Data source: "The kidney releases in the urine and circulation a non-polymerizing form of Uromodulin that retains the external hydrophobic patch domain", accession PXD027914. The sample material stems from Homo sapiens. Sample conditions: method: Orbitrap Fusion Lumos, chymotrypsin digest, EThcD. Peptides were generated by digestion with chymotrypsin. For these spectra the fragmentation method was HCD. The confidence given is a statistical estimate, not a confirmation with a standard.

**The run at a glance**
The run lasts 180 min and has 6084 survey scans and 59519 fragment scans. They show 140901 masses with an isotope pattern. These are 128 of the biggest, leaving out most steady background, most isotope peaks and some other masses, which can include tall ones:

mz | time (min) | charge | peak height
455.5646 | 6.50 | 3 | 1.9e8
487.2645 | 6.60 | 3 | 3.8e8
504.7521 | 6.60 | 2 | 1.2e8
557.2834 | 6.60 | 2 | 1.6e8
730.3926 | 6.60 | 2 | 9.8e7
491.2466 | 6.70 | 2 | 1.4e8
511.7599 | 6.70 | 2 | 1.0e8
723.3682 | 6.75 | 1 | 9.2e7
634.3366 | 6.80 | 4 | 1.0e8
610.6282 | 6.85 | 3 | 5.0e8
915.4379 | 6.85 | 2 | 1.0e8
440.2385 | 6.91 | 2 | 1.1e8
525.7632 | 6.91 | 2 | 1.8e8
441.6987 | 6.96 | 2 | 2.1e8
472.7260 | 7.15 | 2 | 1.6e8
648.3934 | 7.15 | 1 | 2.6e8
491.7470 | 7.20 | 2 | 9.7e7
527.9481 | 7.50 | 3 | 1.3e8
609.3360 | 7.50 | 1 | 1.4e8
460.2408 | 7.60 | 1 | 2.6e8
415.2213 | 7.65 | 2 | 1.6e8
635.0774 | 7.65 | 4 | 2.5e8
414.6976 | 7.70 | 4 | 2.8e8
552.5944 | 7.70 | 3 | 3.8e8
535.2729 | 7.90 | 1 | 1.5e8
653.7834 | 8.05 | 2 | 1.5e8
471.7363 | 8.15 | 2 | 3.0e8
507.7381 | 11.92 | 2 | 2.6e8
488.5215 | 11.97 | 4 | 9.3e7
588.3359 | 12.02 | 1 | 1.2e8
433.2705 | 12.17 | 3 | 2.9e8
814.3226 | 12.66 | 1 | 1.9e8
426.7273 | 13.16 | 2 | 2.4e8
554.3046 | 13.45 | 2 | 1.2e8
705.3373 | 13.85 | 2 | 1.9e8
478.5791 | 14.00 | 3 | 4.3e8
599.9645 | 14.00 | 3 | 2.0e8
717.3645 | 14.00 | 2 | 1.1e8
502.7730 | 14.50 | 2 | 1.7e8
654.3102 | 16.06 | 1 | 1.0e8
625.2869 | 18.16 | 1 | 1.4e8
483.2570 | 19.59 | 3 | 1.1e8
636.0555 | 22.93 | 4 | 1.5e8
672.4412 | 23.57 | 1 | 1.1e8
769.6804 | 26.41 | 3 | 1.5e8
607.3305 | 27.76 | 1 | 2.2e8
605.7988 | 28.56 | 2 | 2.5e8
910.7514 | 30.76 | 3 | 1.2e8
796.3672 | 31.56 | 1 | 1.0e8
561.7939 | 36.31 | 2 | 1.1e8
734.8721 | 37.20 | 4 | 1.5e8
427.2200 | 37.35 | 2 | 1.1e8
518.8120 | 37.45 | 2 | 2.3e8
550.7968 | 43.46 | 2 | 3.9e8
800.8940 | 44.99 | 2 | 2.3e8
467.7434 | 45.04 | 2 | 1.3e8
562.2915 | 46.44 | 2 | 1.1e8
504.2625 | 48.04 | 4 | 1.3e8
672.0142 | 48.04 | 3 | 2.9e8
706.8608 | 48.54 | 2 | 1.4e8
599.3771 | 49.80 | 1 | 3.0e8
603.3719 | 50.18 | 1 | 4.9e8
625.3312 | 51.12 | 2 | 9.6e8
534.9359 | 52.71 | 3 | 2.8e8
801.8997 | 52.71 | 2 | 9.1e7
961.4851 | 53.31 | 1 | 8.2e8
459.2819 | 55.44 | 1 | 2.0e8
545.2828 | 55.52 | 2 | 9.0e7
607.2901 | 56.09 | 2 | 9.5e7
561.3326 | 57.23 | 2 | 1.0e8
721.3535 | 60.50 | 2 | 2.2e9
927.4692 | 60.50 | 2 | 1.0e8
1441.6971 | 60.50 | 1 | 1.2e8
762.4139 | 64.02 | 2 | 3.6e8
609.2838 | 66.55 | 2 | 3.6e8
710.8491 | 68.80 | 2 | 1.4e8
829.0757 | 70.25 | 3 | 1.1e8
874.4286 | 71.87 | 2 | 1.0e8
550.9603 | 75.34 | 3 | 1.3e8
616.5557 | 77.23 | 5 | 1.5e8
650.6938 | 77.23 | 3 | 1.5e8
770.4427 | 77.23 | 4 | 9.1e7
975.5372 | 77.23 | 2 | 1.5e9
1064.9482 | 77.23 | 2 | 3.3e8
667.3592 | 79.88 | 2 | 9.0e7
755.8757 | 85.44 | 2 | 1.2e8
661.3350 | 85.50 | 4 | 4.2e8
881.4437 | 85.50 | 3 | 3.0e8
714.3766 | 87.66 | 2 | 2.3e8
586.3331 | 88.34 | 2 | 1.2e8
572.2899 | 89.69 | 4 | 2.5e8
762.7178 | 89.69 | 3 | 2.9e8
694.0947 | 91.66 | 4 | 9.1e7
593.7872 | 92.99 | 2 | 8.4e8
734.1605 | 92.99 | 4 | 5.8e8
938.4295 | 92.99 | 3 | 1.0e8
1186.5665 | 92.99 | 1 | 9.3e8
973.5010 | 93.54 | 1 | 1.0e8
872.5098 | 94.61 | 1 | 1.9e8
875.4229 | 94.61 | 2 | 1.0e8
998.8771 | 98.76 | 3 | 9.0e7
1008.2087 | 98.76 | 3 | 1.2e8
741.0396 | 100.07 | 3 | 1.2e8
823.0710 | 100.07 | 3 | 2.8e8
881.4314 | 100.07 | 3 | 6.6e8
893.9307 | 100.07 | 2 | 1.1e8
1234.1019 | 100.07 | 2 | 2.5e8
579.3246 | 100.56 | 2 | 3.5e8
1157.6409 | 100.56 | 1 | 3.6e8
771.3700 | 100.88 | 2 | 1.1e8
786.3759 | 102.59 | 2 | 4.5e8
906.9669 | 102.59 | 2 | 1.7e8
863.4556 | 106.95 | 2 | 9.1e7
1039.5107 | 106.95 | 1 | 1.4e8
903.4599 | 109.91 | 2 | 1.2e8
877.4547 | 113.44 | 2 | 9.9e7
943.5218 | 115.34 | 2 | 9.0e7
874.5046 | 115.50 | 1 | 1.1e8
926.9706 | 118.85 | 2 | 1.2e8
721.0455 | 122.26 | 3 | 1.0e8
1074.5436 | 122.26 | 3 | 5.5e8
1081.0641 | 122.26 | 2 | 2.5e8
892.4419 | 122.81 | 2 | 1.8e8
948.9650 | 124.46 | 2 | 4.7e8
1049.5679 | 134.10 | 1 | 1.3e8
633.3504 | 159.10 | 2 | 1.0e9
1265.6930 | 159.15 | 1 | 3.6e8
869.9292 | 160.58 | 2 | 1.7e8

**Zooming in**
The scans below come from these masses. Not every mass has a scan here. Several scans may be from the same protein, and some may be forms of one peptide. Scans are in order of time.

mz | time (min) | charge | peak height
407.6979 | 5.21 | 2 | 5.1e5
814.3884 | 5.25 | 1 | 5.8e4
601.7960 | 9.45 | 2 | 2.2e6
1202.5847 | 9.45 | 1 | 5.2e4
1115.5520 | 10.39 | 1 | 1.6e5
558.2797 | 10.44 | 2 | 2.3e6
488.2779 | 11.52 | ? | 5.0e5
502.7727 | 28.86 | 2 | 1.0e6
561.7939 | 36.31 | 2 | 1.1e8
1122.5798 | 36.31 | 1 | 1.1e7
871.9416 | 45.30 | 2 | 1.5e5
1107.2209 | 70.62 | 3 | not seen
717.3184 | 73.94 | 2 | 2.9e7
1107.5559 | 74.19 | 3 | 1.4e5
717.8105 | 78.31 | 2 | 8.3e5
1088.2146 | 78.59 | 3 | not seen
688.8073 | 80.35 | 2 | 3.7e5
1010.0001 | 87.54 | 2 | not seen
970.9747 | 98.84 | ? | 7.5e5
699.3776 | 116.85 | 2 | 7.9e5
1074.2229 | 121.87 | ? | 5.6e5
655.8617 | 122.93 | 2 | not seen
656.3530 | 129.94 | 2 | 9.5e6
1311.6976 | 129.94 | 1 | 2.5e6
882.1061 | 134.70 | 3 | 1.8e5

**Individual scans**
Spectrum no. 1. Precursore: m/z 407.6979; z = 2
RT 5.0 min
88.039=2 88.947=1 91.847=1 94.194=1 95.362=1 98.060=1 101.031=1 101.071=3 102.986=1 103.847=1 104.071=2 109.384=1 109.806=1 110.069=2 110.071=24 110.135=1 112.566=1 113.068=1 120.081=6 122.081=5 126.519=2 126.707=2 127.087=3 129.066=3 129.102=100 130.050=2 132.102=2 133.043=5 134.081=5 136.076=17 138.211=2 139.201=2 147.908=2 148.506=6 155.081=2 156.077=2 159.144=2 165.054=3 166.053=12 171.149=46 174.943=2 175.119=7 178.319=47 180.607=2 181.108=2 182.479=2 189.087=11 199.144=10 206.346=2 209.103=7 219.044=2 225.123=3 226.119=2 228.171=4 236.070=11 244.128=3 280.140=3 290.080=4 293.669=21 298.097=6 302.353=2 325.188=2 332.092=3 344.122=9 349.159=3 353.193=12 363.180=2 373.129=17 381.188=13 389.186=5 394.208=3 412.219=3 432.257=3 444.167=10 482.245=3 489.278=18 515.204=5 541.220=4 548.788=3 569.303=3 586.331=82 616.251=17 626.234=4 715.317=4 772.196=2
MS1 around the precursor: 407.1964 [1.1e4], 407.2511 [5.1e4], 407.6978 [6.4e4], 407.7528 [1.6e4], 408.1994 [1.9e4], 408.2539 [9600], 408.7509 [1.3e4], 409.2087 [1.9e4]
Interpretation: VVTAAHC[+57.0215]G (98%)
From: Chymotrypsinogen A (P00766, Bos taurus) (or a close relative), a common contaminant
Matched peaks:
| m/z | ion |
|---|---|
| 110.071 | imm(H) |
| 133.043 | imm(C(cam)) |
| 171.149 | a2 |
| 199.144 | b2 |
| 226.119 | internal TAA-H2O |
| 236.070 | y2 |
| 244.128 | internal TAA |
| 280.140 | internal AAH |
| 349.159 | y7-H2O++ |
| 373.129 | y3 |
| 381.188 | internal TAAH |
| 444.167 | y4 |
| 515.204 | y5 |
| 616.251 | y6 |
| 715.317 | y7 |

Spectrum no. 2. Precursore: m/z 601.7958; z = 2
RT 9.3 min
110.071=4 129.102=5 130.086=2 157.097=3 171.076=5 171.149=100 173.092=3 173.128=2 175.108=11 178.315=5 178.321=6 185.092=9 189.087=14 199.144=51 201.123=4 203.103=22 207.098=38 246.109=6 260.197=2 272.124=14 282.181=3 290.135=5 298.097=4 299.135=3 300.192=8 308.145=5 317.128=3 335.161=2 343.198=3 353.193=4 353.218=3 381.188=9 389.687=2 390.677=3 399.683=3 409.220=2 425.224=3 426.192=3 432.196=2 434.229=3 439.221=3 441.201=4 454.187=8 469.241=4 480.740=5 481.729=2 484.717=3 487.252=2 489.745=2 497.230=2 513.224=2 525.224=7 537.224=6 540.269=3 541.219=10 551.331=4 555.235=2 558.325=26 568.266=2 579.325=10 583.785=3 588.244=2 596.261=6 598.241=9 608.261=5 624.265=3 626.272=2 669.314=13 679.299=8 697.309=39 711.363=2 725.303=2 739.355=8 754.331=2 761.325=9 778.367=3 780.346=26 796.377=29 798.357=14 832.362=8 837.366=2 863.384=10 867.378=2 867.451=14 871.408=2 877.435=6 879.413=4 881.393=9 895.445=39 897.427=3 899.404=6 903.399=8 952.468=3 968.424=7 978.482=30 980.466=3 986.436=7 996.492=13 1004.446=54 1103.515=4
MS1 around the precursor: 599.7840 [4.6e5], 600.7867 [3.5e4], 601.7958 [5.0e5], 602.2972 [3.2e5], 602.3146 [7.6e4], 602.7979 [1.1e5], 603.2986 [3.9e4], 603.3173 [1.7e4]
Against scan 1, this peptide measures about 388.20 Da heavier. Shared peaks include that scan's b2. Moved by the same mass: scan 1's y2 to 624.265 (y6 here), y3 to 761.325 (y7 here), y4 to 832.362 (y8 here), y5 to 903.399 (y9 here), y6 to 1004.446 (y10 here).
Interpretation: VVTAAHC[+57.0215]GVTTS (99%)
From: Chymotrypsinogen A (P00766, Bos taurus), a common contaminant
Matched peaks:
| m/z | ion |
|---|---|
| 110.071 | imm(H) |
| 129.102 | internal GV-CO |
| 157.097 | internal GV |
| 171.149 | a2 |
| 173.092 | internal TA |
| 173.128 | internal VT-CO |
| 175.108 | internal TT-CO |
| 185.092 | internal TT-H2O |
| 189.087 | y2-H2O |
| 199.144 | b2 |
| 201.123 | internal VT |
| 203.103 | internal TT |
| 207.098 | y2 |
| 282.181 | b3-H2O |
| 290.135 | y3-H2O |
| 298.097 | internal HC[+57.0215] |
| 300.192 | b3 |
| 308.145 | y3 |
| 317.128 | internal C[+57.0215]GV |
| 343.198 | internal VTAA |
| 353.218 | b4-H2O |
| 381.188 | internal TAAH |
| 389.687 | b8-H2O++ |
| 439.221 | b9-H2O++ |
| 454.187 | internal HC[+57.0215]GV |
| 489.745 | b10-H2O++ |
| 540.269 | b11-H2O++ |
| 551.331 | a6 |
| 579.325 | b6 |
| 624.265 | y6 |
| 711.363 | a7 |
| 739.355 | b7 |
| 761.325 | y7 |
| 778.367 | b8-H2O |
| 796.377 | b8 |
| 832.362 | y8 |
| 867.451 | a9 |
| 877.435 | b9-H2O |
| 895.445 | b9 |
| 903.399 | y9 |
| 978.482 | b10-H2O |
| 986.436 | y10-H2O |
| 996.492 | b10 |
| 1004.446 | y10 |
| 1103.515 | y11 |

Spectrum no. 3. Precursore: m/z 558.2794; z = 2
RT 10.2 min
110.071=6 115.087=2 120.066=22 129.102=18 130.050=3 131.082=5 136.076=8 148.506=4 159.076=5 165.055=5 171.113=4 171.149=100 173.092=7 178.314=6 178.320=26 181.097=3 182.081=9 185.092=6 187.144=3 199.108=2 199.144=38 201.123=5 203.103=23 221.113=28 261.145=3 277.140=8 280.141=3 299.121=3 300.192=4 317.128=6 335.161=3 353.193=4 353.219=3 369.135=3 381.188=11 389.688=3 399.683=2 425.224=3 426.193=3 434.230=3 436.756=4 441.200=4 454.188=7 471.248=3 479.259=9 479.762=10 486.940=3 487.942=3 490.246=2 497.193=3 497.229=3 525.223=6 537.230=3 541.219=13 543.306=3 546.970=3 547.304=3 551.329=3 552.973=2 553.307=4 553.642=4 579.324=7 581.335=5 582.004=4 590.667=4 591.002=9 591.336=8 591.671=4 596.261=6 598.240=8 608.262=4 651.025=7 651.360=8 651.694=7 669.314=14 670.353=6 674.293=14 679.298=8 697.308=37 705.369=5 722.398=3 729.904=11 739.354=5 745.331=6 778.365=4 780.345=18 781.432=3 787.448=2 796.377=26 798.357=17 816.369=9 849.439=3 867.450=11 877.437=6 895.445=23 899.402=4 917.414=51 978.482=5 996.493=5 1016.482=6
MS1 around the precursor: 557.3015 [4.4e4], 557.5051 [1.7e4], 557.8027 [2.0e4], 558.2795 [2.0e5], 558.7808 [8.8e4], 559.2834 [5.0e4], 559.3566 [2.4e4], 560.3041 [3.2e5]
Compared with scan 2, this peptide measures about 87.03 Da lighter. Recurring here: scan 2's b2, b3, b6, b7, b8, b9 and b10. Moved by the same mass: scan 2's y2 to 120.066 (y1 here), y3 to 221.113 (y2 here), y6 to 537.230 (y5 here), y7 to 674.293 (y6 here), y8 to 745.331 (y7 here).
Interpretation: VVTAAHC[+57.0215]GVTT (99%)
From: Chymotrypsinogen A (P00766, Bos taurus), a common contaminant
Matched peaks:
| m/z | ion |
|---|---|
| 110.071 | imm(H) |
| 120.066 | y1 |
| 171.149 | a2 |
| 173.092 | internal TA |
| 199.144 | b2 |
| 201.123 | internal VT |
| 203.103 | y2-H2O |
| 221.113 | y2 |
| 280.141 | internal AAH |
| 300.192 | b3 |
| 317.128 | internal C[+57.0215]GV |
| 353.219 | b4-H2O |
| 369.135 | internal AHC[+57.0215] |
| 381.188 | internal TAAH |
| 389.688 | b8-H2O++ |
| 399.683 | y8-H2O++ |
| 454.188 | internal HC[+57.0215]GV |
| 537.230 | y5 |
| 551.329 | a6 |
| 579.324 | b6 |
| 674.293 | y6 |
| 739.354 | b7 |
| 745.331 | y7 |
| 778.365 | b8-H2O |
| 796.377 | b8 |
| 798.357 | y8-H2O |
| 816.369 | y8 |
| 867.450 | a9 |
| 877.437 | b9-H2O |
| 895.445 | b9 |
| 899.402 | y9-H2O |
| 917.414 | y9 |
| 978.482 | b10-H2O |
| 996.493 | b10 |
| 1016.482 | y10 |

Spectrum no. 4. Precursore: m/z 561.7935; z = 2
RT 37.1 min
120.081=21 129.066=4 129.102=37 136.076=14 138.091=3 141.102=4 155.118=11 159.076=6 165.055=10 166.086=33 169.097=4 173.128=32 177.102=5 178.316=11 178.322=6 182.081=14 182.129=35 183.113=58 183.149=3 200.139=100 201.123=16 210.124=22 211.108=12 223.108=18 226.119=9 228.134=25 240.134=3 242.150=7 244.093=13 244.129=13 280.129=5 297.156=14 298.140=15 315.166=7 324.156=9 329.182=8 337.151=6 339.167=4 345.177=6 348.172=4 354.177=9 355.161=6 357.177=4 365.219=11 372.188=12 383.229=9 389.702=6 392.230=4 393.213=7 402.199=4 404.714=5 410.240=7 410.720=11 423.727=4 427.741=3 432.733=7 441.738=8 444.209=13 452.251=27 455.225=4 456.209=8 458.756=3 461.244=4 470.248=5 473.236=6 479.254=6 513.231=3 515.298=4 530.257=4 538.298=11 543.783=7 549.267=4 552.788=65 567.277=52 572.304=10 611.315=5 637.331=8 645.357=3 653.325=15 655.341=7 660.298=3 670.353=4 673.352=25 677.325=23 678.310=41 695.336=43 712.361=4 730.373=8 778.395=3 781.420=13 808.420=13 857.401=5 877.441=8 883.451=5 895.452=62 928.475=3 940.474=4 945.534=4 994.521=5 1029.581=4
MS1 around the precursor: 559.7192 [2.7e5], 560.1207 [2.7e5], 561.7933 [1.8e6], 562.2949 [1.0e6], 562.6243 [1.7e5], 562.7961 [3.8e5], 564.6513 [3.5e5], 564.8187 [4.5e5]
Interpretation: QVSLQDKTGF (99%)
From: Chymotrypsinogen A (P00766, Bos taurus) (or a close relative), a common contaminant
Matched peaks:
| m/z | ion |
|---|---|
| 120.081 | imm(F) |
| 159.076 | internal TG |
| 166.086 | y1 |
| 173.128 | internal SL-CO |
| 183.113 | internal SL-H2O |
| 200.139 | a2 |
| 201.123 | internal SL |
| 210.124 | b2-H2O |
| 211.108 | b2-NH3 |
| 223.108 | y2 |
| 228.134 | b2 |
| 242.150 | internal LQ |
| 244.093 | internal QD |
| 244.129 | internal DK |
| 297.156 | b3-H2O |
| 298.140 | b3-NH3 |
| 315.166 | b3 |
| 324.156 | y3 |
| 329.182 | internal SLQ |
| 339.167 | y6-H2O++ |
| 345.177 | internal DKT |
| 348.172 | y6++ |
| 357.177 | internal LQD |
| 372.188 | internal QDK |
| 402.199 | internal DKTG |
| 404.714 | y7++ |
| 410.240 | b4-H2O |
| 441.738 | b8-H2O++ |
| 444.209 | internal SLQD |
| 452.251 | y4 |
| 470.248 | b9-H2O++ |
| 473.236 | internal QDKT |
| 479.254 | b9++ |
| 538.298 | b5-H2O |
| 549.267 | y5-H2O |
| 552.788 | parent-H2O++ |
| 567.277 | y5 |
| 653.325 | b6-H2O |
| 677.325 | y6-H2O |
| 678.310 | y6-NH3 |
| 695.336 | y6 |
| 781.420 | b7-H2O |
| 808.420 | y7 |
| 877.441 | y8-H2O |
| 883.451 | b8-NH3 |
| 895.452 | y8 |
| 940.474 | b9-NH3 |
| 994.521 | y9 |

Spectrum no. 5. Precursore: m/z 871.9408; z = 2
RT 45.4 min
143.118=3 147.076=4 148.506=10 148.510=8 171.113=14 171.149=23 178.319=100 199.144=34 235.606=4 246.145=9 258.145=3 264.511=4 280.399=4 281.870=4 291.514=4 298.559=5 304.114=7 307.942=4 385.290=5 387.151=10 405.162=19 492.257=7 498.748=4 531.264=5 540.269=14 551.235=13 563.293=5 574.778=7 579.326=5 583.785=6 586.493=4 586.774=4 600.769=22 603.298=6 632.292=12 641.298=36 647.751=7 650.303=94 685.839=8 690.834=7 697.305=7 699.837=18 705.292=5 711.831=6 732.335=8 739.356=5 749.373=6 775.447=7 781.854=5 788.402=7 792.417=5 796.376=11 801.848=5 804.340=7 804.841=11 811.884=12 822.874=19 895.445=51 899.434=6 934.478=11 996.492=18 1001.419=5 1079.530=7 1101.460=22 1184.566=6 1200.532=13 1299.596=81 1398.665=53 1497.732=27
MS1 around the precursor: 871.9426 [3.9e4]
Relative to scan 2, this peptide measures about 540.29 Da heavier. Recurring here: that scan's b2, b6, b7, b8, b9 and b10.
Interpretation: VVTAAHC[+57.0215]GVTTSDVVVAG (99%)
From: Chymotrypsinogen A (P00766, Bos taurus), a common contaminant
Matched peaks:
| m/z | ion |
|---|---|
| 143.118 | internal VA-CO |
| 147.076 | y2 |
| 171.113 | internal VA |
| 171.149 | a2 |
| 199.144 | b2 |
| 246.145 | y3 |
| 258.145 | internal GVT |
| 304.114 | internal TSD |
| 405.162 | internal TTSD |
| 498.748 | b10++ |
| 540.269 | b11-H2O++ |
| 579.326 | b6 |
| 583.785 | b12-H2O++ |
| 641.298 | b13-H2O++ |
| 650.303 | b13++ |
| 690.834 | b14-H2O++ |
| 699.837 | b14++ |
| 739.356 | b7 |
| 749.373 | b15++ |
| 796.376 | b8 |
| 895.445 | b9 |
| 996.492 | b10 |
| 1079.530 | b11-H2O |
| 1184.566 | b12 |
| 1299.596 | b13 |
| 1398.665 | b14 |
| 1497.732 | b15 |

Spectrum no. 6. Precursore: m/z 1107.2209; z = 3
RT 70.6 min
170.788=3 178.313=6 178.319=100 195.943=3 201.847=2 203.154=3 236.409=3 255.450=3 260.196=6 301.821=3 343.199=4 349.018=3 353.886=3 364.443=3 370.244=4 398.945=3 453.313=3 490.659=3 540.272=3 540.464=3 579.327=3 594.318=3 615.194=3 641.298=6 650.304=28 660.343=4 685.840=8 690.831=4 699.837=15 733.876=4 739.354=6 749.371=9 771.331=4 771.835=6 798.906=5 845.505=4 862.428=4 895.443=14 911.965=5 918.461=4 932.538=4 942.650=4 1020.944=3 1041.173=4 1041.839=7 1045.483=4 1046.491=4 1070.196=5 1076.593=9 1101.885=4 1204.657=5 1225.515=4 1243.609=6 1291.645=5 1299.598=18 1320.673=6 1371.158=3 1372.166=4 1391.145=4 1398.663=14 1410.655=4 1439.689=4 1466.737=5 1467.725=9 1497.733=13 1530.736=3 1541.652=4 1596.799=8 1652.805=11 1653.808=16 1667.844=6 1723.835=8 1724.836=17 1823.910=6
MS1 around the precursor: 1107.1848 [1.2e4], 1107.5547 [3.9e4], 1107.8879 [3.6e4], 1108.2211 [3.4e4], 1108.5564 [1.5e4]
Relative to scan 5, the neutral mass is about 1576.77 Da heavier. The peaks in common include scan 5's b7, b9, b13, b13++, b14, b14++, b15 and b15++. Shifted by that mass: scan 5's y2 to 1723.835 (y16 here).
Interpretation: VVTAAHC[+57.0215]GVTTSDVVVAGEFDQGSSSEKIQKL (99%)
From: Chymotrypsinogen A (P00766, Bos taurus), a common contaminant
Matched peaks:
| m/z | ion |
|---|---|
| 260.196 | y2 |
| 343.199 | internal VTAA |
| 370.244 | y3-H2O |
| 540.272 | b11-H2O++ |
| 579.327 | b6 |
| 594.318 | y11-NH3++ |
| 641.298 | b13-H2O++ |
| 650.304 | b13++ |
| 660.343 | y12++ |
| 690.831 | b14-H2O++ |
| 699.837 | b14++ |
| 733.876 | y13++ |
| 739.354 | b7 |
| 749.371 | b15++ |
| 798.906 | b16++ |
| 845.505 | y7 |
| 862.428 | y16++ |
| 895.443 | b9 |
| 911.965 | y17++ |
| 918.461 | b19-H2O++ |
| 932.538 | y8 |
| 1041.173 | y30+++ |
| 1076.593 | y10 |
| 1204.657 | y11 |
| 1299.598 | b13 |
| 1371.158 | y26++ |
| 1398.663 | b14 |
| 1439.689 | y27++ |
| 1466.737 | y13 |
| 1497.733 | b15 |
| 1530.736 | b30++ |
| 1596.799 | b16 |
| 1652.805 | y15 |
| 1653.808 | y15 isotope |
| 1667.844 | b17 |
| 1723.835 | y16 |

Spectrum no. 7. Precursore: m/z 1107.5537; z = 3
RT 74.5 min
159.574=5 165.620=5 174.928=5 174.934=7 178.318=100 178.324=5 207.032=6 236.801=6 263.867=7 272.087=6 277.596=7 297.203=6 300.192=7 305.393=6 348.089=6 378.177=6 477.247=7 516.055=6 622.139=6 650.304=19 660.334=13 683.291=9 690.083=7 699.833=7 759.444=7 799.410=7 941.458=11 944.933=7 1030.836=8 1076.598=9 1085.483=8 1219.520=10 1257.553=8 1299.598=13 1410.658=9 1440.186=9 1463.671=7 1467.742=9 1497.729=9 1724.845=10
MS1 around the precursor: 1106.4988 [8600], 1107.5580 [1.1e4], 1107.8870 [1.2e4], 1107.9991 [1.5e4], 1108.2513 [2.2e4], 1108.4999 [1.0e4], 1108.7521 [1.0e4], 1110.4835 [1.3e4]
Relative to scan 6, this peptide measures about 1.00 Da heavier. Shared peaks include scan 6's b13, b13++, b14++, b15 and y10. Moved by the same mass, divided by the ion's charge: that scan's y13 to 1467.742, y27++ to 1440.186.
Interpretation: VVTAAHC[+57.0215]GVTTSDVVVAGEFDQ[+0.9840]GSSSEKIQKL (55%); VVTAAHC[+57.0215]GVTTSDVVVAGEFDQGSSSEKIQKL isolated at M+1 (25%)
From: Chymotrypsinogen A (P00766, Bos taurus), a common contaminant, if the peptide is right
Matched peaks under the best match:
| m/z | ion |
|---|---|
| 300.192 | b3 |
| 650.304 | b13++ |
| 699.833 | b14++ |
| 1076.598 | y10 |
| 1299.598 | b13 |
| 1410.658 | b28++ |
| 1440.186 | y27++ |
| 1467.742 | y13 |
| 1497.729 | b15 |
| 1724.845 | b18 |

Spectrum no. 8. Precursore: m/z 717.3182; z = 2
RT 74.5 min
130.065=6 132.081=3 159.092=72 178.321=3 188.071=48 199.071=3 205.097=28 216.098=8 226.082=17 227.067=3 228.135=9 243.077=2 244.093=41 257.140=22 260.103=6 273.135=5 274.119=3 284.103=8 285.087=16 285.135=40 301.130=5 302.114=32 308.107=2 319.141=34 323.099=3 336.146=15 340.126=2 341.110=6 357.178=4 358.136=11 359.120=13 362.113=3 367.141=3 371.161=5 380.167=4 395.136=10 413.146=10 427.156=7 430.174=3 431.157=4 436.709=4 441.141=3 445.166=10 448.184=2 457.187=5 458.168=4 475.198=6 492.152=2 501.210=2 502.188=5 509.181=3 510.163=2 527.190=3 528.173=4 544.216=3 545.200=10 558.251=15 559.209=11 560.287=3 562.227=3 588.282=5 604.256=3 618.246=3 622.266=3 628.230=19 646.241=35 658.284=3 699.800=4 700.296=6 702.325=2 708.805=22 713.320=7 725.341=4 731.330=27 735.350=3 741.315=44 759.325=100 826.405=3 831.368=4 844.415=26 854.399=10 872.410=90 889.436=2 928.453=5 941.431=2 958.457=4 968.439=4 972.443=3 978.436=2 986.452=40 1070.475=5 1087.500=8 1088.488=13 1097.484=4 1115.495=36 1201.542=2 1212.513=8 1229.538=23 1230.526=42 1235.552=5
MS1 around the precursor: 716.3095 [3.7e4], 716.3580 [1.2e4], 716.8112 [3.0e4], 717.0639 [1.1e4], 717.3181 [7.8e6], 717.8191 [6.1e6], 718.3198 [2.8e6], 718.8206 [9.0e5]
Interpretation: HFC[+57.0215]GGSLINENW (99%)
From: Chymotrypsinogen A (P00766, Bos taurus), a common contaminant
Matched peaks:
| m/z | ion |
|---|---|
| 159.092 | imm(W) |
| 205.097 | y1 |
| 216.098 | internal NE-CO |
| 226.082 | internal NE-H2O |
| 228.135 | internal IN |
| 244.093 | internal NE |
| 257.140 | a2 |
| 285.135 | b2 |
| 301.130 | y2-H2O |
| 302.114 | y2-NH3 |
| 308.107 | internal FC[+57.0215] |
| 319.141 | y2 |
| 340.126 | internal NEN-H2O |
| 357.178 | internal INE |
| 358.136 | internal NEN |
| 362.113 | internal C[+57.0215]GGS |
| 371.161 | b7-H2O++ |
| 380.167 | b7++ |
| 427.156 | b3-H2O |
| 430.174 | y3-H2O |
| 431.157 | y3-NH3 |
| 436.709 | b8++ |
| 445.166 | b3 |
| 448.184 | y3 |
| 502.188 | b4 |
| 544.216 | y4-H2O |
| 545.200 | y4-NH3 |
| 558.251 | b10++ |
| 559.209 | b5 |
| 562.227 | y4 |
| 618.246 | a6 |
| 628.230 | b6-H2O |
| 646.241 | b6 |
| 658.284 | y5-NH3 |
| 708.805 | parent-NH3++ |
| 731.330 | a7 |
| 741.315 | b7-H2O |
| 759.325 | b7 |
| 844.415 | a8 |
| 854.399 | b8-H2O |
| 872.410 | b8 |
| 958.457 | a9 |
| 968.439 | b9-H2O |
| 972.443 | y9-NH3 |
| 986.452 | b9 |
| 1087.500 | a10 |
| 1097.484 | b10-H2O |
| 1115.495 | b10 |
| 1201.542 | a11 |
| 1212.513 | b11-NH3 |
| 1229.538 | b11 |

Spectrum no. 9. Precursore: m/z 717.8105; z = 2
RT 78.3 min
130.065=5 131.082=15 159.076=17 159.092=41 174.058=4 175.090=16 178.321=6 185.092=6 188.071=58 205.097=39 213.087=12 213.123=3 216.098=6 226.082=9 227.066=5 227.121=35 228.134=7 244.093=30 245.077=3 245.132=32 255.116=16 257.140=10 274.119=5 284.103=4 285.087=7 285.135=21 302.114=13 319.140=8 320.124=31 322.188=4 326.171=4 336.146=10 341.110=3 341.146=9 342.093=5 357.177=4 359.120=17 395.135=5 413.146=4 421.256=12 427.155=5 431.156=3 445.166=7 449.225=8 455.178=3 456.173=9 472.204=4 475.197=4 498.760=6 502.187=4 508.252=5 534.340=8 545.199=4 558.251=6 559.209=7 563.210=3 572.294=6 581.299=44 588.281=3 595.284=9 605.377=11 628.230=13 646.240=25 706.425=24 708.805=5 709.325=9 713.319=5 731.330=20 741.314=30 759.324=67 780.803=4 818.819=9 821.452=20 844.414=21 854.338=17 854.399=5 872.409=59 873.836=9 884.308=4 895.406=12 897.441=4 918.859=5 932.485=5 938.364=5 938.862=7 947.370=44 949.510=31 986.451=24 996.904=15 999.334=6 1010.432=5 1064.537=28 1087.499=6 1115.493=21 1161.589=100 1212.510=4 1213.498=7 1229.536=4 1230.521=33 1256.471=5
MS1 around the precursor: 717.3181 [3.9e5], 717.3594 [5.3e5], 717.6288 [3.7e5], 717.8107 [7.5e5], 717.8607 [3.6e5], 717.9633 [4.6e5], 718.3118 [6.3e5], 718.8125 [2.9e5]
Against scan 8, this peptide measures about 0.98 Da heavier. The peaks in common include that scan's b5, b6, b7, b8, b9, b10, b10++ and y1. Shifted by that mass: scan 8's b11 to 1230.521, y2 to 320.124, y4 to 563.210.
Interpretation: HFC[+57.0215]GGSLINEN[+0.9840]W (99%)
From: Chymotrypsinogen A (P00766, Bos taurus), a common contaminant
Matched peaks:
| m/z | ion |
|---|---|
| 159.092 | imm(W) |
| 205.097 | y1 |
| 257.140 | a2 |
| 285.135 | b2 |
| 302.114 | y2-H2O |
| 320.124 | y2 |
| 341.110 | internal NEN[+0.9840]-H2O |
| 357.177 | internal INE |
| 359.120 | internal NEN[+0.9840] |
| 427.155 | b3-H2O |
| 431.156 | y3-H2O |
| 445.166 | b3 |
| 472.204 | internal INEN[+0.9840] |
| 502.187 | b4 |
| 545.199 | y4-H2O |
| 558.251 | b10++ |
| 559.209 | b5 |
| 563.210 | y4 |
| 628.230 | b6-H2O |
| 646.240 | b6 |
| 708.805 | parent-H2O++ |
| 731.330 | a7 |
| 741.314 | b7-H2O |
| 759.324 | b7 |
| 844.414 | a8 |
| 854.399 | b8-H2O |
| 872.409 | b8 |
| 986.451 | b9 |
| 1087.499 | a10 |
| 1115.493 | b10 |
| 1212.510 | b11-H2O |
| 1213.498 | b11-NH3 |
| 1230.521 | b11 |

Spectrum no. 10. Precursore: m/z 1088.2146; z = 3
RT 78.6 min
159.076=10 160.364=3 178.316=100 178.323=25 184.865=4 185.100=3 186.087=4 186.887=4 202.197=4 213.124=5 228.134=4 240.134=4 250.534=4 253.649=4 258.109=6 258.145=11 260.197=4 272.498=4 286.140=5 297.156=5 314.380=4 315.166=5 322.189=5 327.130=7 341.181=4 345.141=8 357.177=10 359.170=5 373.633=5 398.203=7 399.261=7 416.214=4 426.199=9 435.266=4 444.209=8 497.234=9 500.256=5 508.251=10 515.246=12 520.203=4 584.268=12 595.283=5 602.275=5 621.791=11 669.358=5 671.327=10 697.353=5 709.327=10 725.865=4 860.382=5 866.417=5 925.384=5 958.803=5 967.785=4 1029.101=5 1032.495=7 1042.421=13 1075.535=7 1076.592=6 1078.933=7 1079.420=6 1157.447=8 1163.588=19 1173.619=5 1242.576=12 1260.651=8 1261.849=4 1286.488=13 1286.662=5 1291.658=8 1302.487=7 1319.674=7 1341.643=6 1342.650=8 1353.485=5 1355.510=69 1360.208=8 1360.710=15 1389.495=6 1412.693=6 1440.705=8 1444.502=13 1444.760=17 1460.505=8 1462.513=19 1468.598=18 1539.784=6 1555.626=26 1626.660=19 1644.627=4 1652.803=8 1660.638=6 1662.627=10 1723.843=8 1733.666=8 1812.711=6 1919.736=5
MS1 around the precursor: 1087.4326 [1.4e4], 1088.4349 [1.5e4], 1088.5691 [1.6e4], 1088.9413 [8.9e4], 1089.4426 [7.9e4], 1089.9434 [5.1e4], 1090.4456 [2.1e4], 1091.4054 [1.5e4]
Relative to scan 6, the neutral mass is about 57.02 Da lighter. The peaks in common include scan 6's y2, y10, y15 and y16. Moved by the same mass, divided by the ion's charge: scan 6's b13 to 1242.576, b13++ to 621.791, b14 to 1341.643, b14++ to 671.327, b15 to 1440.705.
Interpretation: VVTAAHCGVTTSDVVVAGEFDQGSSSEKIQKL (90%)
From: Chymotrypsinogen A (P00766, Bos taurus), a common contaminant
Matched peaks:
| m/z | ion |
|---|---|
| 260.197 | y2 |
| 621.791 | b13++ |
| 671.327 | b14++ |
| 1076.592 | y10 |
| 1242.576 | b13 |
| 1319.674 | y12 |
| 1341.643 | b14 |
| 1342.650 | y26++ |
| 1440.705 | b15 |
| 1539.784 | b16 |
| 1652.803 | y15 |
| 1723.843 | y16 |

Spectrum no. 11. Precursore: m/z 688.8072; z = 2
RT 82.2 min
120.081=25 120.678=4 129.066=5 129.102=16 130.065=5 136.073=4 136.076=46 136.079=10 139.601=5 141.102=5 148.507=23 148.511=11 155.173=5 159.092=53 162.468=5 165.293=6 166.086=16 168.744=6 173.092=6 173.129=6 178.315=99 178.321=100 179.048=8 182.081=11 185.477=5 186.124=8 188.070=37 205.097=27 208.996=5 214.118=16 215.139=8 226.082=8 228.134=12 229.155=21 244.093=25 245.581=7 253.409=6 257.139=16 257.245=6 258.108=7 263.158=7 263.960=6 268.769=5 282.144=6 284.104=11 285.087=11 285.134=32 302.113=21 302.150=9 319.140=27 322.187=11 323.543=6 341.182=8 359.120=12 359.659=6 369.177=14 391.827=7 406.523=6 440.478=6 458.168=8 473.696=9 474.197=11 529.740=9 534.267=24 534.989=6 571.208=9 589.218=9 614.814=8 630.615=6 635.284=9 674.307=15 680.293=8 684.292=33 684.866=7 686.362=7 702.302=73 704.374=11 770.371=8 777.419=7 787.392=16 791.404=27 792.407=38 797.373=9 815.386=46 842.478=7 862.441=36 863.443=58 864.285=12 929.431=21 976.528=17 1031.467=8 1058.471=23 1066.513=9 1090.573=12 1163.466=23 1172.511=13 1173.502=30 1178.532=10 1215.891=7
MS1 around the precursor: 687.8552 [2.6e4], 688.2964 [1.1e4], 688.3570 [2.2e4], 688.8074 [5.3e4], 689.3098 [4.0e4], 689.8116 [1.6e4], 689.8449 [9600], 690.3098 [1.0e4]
Relative to scan 8, the neutral mass is about 57.02 Da lighter. The peaks in common include scan 8's b2, y1 and y2. Moved by the same mass: that scan's b6 to 589.218, b7 to 702.302, b8 to 815.386, b9 to 929.431, b10 to 1058.471.
Interpretation: HFCGGSLINENW (99%)
From: Chymotrypsinogen A (P00766, Bos taurus), a common contaminant
Matched peaks:
| m/z | ion |
|---|---|
| 120.081 | imm(F) |
| 159.092 | imm(W) |
| 205.097 | y1 |
| 257.139 | a2 |
| 285.134 | b2 |
| 302.113 | y2-NH3 |
| 319.140 | y2 |
| 529.740 | b10++ |
| 571.208 | b6-H2O |
| 589.218 | b6 |
| 674.307 | a7 |
| 680.293 | parent-NH3++ |
| 684.292 | b7-H2O |
| 702.302 | b7 |
| 787.392 | a8 |
| 797.373 | b8-H2O |
| 815.386 | b8 |
| 929.431 | b9 |
| 1058.471 | b10 |
| 1172.511 | b11 |

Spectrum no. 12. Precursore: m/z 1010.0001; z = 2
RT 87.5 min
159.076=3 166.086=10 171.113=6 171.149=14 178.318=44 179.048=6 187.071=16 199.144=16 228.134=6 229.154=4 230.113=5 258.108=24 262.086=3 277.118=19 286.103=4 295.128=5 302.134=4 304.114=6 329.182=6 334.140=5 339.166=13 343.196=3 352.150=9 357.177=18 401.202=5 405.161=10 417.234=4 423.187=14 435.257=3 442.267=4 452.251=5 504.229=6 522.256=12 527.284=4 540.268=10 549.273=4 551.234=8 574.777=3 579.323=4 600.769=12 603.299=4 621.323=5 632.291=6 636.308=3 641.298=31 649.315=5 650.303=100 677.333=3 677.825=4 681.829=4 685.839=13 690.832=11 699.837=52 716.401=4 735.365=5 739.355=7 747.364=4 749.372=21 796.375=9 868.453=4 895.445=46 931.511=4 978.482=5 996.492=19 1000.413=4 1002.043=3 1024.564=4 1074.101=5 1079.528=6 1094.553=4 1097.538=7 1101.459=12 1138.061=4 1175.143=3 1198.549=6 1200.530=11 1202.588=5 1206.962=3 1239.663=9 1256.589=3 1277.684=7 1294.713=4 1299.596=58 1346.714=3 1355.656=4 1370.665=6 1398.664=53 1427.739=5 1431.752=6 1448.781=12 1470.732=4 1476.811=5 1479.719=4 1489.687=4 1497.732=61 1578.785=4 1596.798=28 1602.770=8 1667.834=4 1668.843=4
Compared with scan 5, this peptide measures about 276.12 Da heavier. The peaks in common include that scan's b9, b10, b13, b13++, b14, b14++, b15 and b15++. Moved by the same mass: that scan's y2 to 423.187 (y4 here), y3 to 522.256 (y5 here).
Interpretation: VVTAAHC[+57.0215]GVTTSDVVVAGEF (99%)
From: Chymotrypsinogen A (P00766, Bos taurus), a common contaminant
Matched peaks:
| m/z | ion |
|---|---|
| 159.076 | internal GE-CO |
| 166.086 | y1 |
| 171.113 | internal VA |
| 171.149 | a2 |
| 187.071 | internal GE |
| 199.144 | b2 |
| 228.134 | internal VAG |
| 258.108 | internal AGE |
| 277.118 | y2-H2O |
| 286.103 | internal TSD-H2O |
| 295.128 | y2 |
| 302.134 | internal SDV |
| 304.114 | internal TSD |
| 334.140 | y3-H2O |
| 343.196 | internal VTAA |
| 352.150 | y3 |
| 357.177 | internal VAGE |
| 401.202 | internal SDVV |
| 405.161 | internal TTSD |
| 423.187 | y4 |
| 442.267 | b5 |
| 522.256 | y5 |
| 540.268 | b11-H2O++ |
| 549.273 | b11++ |
| 579.323 | b6 |
| 621.323 | y6 |
| 641.298 | b13-H2O++ |
| 650.303 | b13++ |
| 690.832 | b14-H2O++ |
| 699.837 | b14++ |
| 739.355 | b7 |
| 749.372 | b15++ |
| 796.375 | b8 |
| 895.445 | b9 |
| 978.482 | b10-H2O |
| 996.492 | b10 |
| 1079.528 | b11-H2O |
| 1097.538 | b11 |
| 1299.596 | b13 |
| 1370.665 | a14 |
| 1398.664 | b14 |
| 1479.719 | b15-H2O |
| 1497.732 | b15 |
| 1578.785 | b16-H2O |
| 1596.798 | b16 |
| 1667.834 | b17 |
| 1668.843 | b17 isotope |

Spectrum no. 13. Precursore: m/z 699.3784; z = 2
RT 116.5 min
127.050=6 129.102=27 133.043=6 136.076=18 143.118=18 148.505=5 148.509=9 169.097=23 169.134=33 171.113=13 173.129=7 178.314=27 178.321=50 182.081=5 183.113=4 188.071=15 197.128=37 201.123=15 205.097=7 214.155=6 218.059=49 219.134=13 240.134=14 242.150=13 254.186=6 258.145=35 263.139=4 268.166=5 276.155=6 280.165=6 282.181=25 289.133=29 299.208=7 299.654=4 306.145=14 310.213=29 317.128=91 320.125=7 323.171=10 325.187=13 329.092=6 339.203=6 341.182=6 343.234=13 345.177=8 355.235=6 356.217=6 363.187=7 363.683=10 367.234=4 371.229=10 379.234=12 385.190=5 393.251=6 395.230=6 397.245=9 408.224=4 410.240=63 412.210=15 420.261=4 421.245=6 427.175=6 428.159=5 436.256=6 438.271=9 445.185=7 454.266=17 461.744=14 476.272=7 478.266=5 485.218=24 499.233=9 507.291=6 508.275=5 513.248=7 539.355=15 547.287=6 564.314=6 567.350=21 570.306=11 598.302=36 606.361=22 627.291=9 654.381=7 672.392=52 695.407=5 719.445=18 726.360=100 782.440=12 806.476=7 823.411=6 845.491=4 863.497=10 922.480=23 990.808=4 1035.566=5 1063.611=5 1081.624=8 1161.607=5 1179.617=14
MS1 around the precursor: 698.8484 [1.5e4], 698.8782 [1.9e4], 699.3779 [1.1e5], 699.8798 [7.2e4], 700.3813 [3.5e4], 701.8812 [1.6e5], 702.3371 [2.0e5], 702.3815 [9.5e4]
Interpretation: C[+57.0215]GVPAIQPVLSGLS (99%)
From: Chymotrypsinogen A (P00766, Bos taurus), a common contaminant
Matched peaks:
| m/z | ion |
|---|---|
| 133.043 | a1 |
| 201.123 | y2-H2O |
| 218.059 | b2 |
| 219.134 | y2 |
| 258.145 | y3-H2O |
| 268.166 | internal VPA |
| 276.155 | y3 |
| 282.181 | internal PAI |
| 289.133 | a3 |
| 310.213 | internal PVL |
| 317.128 | b3 |
| 325.187 | internal QPV |
| 339.203 | internal IQP |
| 345.177 | y4-H2O |
| 363.187 | y4 |
| 371.229 | internal LSGL |
| 397.245 | internal PVLS |
| 410.240 | internal PAIQ |
| 438.271 | internal IQPV |
| 454.266 | internal PVLSG |
| 476.272 | y5 |
| 485.218 | b5 |
| 507.291 | internal PAIQP |
| 567.350 | internal PVLSGL |
| 570.306 | a6 |
| 598.302 | b6 |
| 606.361 | internal PAIQPV |
| 654.381 | y7-H2O |
| 672.392 | y7 |
| 726.360 | b7 |
| 782.440 | y8-H2O |
| 823.411 | b8 |
| 922.480 | b9 |
| 1035.566 | b10 |
| 1063.611 | y11-H2O |
| 1081.624 | y11 |
| 1161.607 | b12-H2O |
| 1179.617 | b12 |

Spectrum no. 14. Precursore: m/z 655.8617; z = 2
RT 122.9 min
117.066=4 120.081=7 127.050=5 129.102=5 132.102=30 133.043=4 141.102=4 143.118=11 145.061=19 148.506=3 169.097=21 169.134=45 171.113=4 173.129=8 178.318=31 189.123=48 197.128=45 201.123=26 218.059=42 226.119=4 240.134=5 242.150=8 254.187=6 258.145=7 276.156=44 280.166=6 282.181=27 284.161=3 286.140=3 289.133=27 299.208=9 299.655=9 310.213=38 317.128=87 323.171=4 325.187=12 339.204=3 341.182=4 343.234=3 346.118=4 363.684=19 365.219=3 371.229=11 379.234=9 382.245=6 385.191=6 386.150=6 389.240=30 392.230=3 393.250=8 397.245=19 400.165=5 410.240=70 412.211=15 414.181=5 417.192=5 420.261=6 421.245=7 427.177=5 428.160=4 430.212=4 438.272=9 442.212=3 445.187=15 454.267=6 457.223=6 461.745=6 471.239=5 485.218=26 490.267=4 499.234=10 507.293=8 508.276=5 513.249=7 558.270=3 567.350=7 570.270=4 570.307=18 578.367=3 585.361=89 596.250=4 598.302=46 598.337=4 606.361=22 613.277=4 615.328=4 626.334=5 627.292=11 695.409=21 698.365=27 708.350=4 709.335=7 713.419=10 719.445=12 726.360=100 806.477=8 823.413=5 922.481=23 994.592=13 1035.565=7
Compared with scan 13, the neutral mass is about 87.03 Da lighter. Shared peaks include that scan's b2, b3, b5, b6, b7, b8, b9 and b10. Shifted by that mass: scan 13's y2 to 132.102 (y1 here), y3 to 189.123 (y2 here), y4 to 276.156 (y3 here), y5 to 389.240 (y4 here), y7 to 585.361 (y6 here).
Interpretation: C[+57.0215]GVPAIQPVLSGL (99%)
From: Chymotrypsinogen A (P00766, Bos taurus), a common contaminant
Matched peaks:
| m/z | ion |
|---|---|
| 117.066 | internal SG-CO |
| 127.050 | internal SG-H2O |
| 132.102 | y1 |
| 133.043 | a1 |
| 141.102 | internal PA-CO |
| 145.061 | internal SG |
| 169.097 | internal PA |
| 169.134 | internal VP-CO |
| 171.113 | y2-H2O |
| 173.129 | internal LS-CO |
| 189.123 | y2 |
| 197.128 | internal VP |
| 201.123 | internal LS |
| 218.059 | b2 |
| 226.119 | internal QP |
| 242.150 | internal IQ |
| 258.145 | y3-H2O |
| 276.156 | y3 |
| 282.181 | internal PAI |
| 289.133 | a3 |
| 310.213 | internal PVL |
| 317.128 | b3 |
| 325.187 | internal QPV |
| 339.204 | internal IQP |
| 371.229 | y4-H2O |
| 389.240 | y4 |
| 397.245 | internal PVLS |
| 410.240 | internal PAIQ |
| 414.181 | b4 |
| 438.272 | internal IQPV |
| 454.267 | internal PVLSG |
| 457.223 | a5 |
| 485.218 | b5 |
| 507.293 | internal PAIQP |
| 567.350 | y6-H2O |
| 570.307 | a6 |
| 585.361 | y6 |
| 598.302 | b6 |
| 606.361 | internal PAIQPV |
| 695.409 | y7-H2O |
| 698.365 | a7 |
| 708.350 | b7-H2O |
| 709.335 | b7-NH3 |
| 713.419 | y7 |
| 726.360 | b7 |
| 823.413 | b8 |
| 922.481 | b9 |
| 994.592 | y10 |
| 1035.565 | b10 |

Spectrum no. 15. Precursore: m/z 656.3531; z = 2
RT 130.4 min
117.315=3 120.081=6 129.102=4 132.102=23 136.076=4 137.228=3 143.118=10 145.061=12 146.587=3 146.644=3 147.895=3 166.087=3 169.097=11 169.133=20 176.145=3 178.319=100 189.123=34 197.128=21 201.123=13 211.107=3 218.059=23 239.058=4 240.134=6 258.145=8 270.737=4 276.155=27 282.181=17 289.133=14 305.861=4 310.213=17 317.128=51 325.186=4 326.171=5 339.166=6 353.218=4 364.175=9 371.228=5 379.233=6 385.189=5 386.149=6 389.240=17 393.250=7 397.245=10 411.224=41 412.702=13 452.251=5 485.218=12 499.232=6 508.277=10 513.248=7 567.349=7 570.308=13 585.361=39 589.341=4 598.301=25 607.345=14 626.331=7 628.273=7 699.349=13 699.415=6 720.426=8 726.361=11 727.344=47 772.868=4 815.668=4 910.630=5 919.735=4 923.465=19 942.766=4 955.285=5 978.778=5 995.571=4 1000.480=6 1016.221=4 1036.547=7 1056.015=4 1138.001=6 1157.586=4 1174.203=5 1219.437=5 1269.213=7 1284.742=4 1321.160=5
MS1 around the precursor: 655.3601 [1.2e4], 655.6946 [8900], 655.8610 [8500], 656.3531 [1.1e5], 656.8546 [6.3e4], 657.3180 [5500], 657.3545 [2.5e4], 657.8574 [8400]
Compared with scan 14, the neutral mass is about 0.98 Da heavier. Recurring here: scan 14's b3, b5, b6, y1, y2, y3, y4 and y6. Moved by the same mass: scan 14's b7 to 727.344, b9 to 923.465, b10 to 1036.547, y10 to 995.571.
Interpretation: C[+57.0215]GVPAIQ[+0.9840]PVLSGL (99%)
From: Chymotrypsinogen A (P00766, Bos taurus), a common contaminant
Matched peaks:
| m/z | ion |
|---|---|
| 132.102 | y1 |
| 189.123 | y2 |
| 218.059 | b2 |
| 258.145 | y3-H2O |
| 276.155 | y3 |
| 282.181 | internal PAI |
| 289.133 | a3 |
| 310.213 | internal PVL |
| 317.128 | b3 |
| 325.186 | internal GVPA |
| 326.171 | internal Q[+0.9840]PV |
| 371.228 | y4-H2O |
| 389.240 | y4 |
| 397.245 | internal PVLS |
| 411.224 | internal PAIQ[+0.9840] |
| 485.218 | b5 |
| 508.277 | internal PAIQ[+0.9840]P |
| 567.349 | y6-H2O |
| 570.308 | a6 |
| 585.361 | y6 |
| 598.301 | b6 |
| 607.345 | internal PAIQ[+0.9840]PV |
| 699.349 | a7 |
| 727.344 | b7 |
| 923.465 | b9 |
| 995.571 | y10 |
| 1036.547 | b10 |

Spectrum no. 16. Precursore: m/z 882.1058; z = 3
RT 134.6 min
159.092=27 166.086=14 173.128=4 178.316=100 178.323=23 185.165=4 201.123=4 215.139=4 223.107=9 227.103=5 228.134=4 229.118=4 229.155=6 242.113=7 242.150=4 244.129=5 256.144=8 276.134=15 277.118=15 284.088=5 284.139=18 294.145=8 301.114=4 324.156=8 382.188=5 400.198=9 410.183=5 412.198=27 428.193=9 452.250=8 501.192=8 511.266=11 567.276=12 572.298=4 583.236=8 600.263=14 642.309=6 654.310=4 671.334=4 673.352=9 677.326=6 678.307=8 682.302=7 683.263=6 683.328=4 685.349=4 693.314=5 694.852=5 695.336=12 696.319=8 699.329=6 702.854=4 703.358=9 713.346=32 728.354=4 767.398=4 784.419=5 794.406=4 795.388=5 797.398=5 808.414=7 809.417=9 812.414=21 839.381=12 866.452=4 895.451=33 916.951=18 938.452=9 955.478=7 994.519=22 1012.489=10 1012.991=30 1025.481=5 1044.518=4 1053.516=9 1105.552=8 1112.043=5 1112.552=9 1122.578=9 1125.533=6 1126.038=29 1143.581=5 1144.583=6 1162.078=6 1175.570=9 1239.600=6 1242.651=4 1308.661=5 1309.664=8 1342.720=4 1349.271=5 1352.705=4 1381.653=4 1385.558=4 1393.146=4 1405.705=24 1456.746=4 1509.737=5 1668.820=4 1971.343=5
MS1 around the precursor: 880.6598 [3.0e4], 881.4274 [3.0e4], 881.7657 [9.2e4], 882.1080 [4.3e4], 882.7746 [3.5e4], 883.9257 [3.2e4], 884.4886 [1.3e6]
Compared with scan 4, this peptide measures about 1521.72 Da heavier. Shared peaks include scan 4's y2, y3, y4, y5, y6, y7, y8 and y9.
Interpretation: IVNGEEAVPGSWPWQVSLQDKTGF (99%)
From: Chymotrypsinogen A (P00766, Bos taurus), a common contaminant
Matched peaks:
| m/z | ion |
|---|---|
| 159.092 | imm(W) |
| 166.086 | y1 |
| 185.165 | a2 |
| 223.107 | y2 |
| 242.113 | internal PGS |
| 284.139 | y5++ |
| 301.114 | internal NGE |
| 324.156 | y3 |
| 412.198 | internal PWQ |
| 428.193 | internal PGSW |
| 452.250 | y4 |
| 511.266 | internal PWQV |
| 567.276 | y5 |
| 642.309 | b6 |
| 677.326 | y6-H2O |
| 678.307 | y6-NH3 |
| 685.349 | a7 |
| 694.852 | y12-NH3++ |
| 695.336 | y6 |
| 696.319 | b7-NH3 |
| 703.358 | y12++ |
| 713.346 | b7 |
| 784.419 | a8 |
| 794.406 | b8-H2O |
| 795.388 | b8-NH3 |
| 808.414 | y7 |
| 812.414 | b8 |
| 895.451 | y8 |
| 916.951 | y16++ |
| 994.519 | y9 |
| 1053.516 | b11 |
| 1105.552 | y10-NH3 |
| 1122.578 | y10 |
| 1239.600 | b12 |
| 1308.661 | y11 |
| 1309.664 | y11 isotope |
| 1405.705 | y12 |

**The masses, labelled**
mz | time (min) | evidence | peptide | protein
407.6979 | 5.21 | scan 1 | VVTAAHC[+57.0215]G | Chymotrypsinogen A (P00766) of Bos taurus (or a close relative), a contaminant
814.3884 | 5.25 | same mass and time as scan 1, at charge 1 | VVTAAHC[+57.0215]G | Chymotrypsinogen A (P00766) of Bos taurus (or a close relative), a contaminant
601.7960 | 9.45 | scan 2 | VVTAAHC[+57.0215]GVTTS | Chymotrypsinogen A (P00766) of Bos taurus, a contaminant
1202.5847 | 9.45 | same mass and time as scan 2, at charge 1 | VVTAAHC[+57.0215]GVTTS | Chymotrypsinogen A (P00766) of Bos taurus, a contaminant
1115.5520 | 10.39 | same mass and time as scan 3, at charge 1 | VVTAAHC[+57.0215]GVTT | Chymotrypsinogen A (P00766) of Bos taurus, a contaminant
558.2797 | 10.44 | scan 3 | VVTAAHC[+57.0215]GVTT | Chymotrypsinogen A (P00766) of Bos taurus, a contaminant
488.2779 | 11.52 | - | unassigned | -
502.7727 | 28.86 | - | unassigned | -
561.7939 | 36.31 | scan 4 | QVSLQDKTGF | Chymotrypsinogen A (P00766) of Bos taurus (or a close relative), a contaminant
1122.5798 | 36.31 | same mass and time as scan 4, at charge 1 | QVSLQDKTGF | Chymotrypsinogen A (P00766) of Bos taurus (or a close relative), a contaminant
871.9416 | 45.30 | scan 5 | VVTAAHC[+57.0215]GVTTSDVVVAG | Chymotrypsinogen A (P00766) of Bos taurus, a contaminant
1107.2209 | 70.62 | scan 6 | VVTAAHC[+57.0215]GVTTSDVVVAGEFDQGSSSEKIQKL | Chymotrypsinogen A (P00766) of Bos taurus, a contaminant
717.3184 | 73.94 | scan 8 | HFC[+57.0215]GGSLINENW | Chymotrypsinogen A (P00766) of Bos taurus, a contaminant
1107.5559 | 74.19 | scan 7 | VVTAAHC[+57.0215]GVTTSDVVVAGEFDQ[+0.9840]GSSSEKIQKL (uncertain) | Chymotrypsinogen A (P00766) of Bos taurus, a contaminant, if the peptide is right
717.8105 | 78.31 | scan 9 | HFC[+57.0215]GGSLINEN[+0.9840]W | Chymotrypsinogen A (P00766) of Bos taurus, a contaminant
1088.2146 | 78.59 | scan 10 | VVTAAHCGVTTSDVVVAGEFDQGSSSEKIQKL | Chymotrypsinogen A (P00766) of Bos taurus, a contaminant
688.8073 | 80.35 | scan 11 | HFCGGSLINENW | Chymotrypsinogen A (P00766) of Bos taurus, a contaminant
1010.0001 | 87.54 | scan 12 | VVTAAHC[+57.0215]GVTTSDVVVAGEF | Chymotrypsinogen A (P00766) of Bos taurus, a contaminant
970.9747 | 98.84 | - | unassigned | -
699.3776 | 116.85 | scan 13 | C[+57.0215]GVPAIQPVLSGLS | Chymotrypsinogen A (P00766) of Bos taurus, a contaminant
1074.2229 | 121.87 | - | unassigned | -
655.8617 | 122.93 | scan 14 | C[+57.0215]GVPAIQPVLSGL | Chymotrypsinogen A (P00766) of Bos taurus, a contaminant
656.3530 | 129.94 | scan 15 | C[+57.0215]GVPAIQ[+0.9840]PVLSGL | Chymotrypsinogen A (P00766) of Bos taurus, a contaminant
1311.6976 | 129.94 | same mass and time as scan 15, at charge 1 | C[+57.0215]GVPAIQ[+0.9840]PVLSGL | Chymotrypsinogen A (P00766) of Bos taurus, a contaminant
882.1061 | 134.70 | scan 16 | IVNGEEAVPGSWPWQVSLQDKTGF | Chymotrypsinogen A (P00766) of Bos taurus, a contaminant

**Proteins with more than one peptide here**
- Scans 1, 2, 3, 4, 5, 6, 8, 9, 10, 11, 12, 13, 14, 15 and 16: 11 peptides of Chymotrypsinogen A (P00766, Bos taurus), a common contaminant. These scans cover residues 1-14 and 16-83 of its 245 residues. 2 of the peptides could also come from a close relative. Scan 7 may belong here too.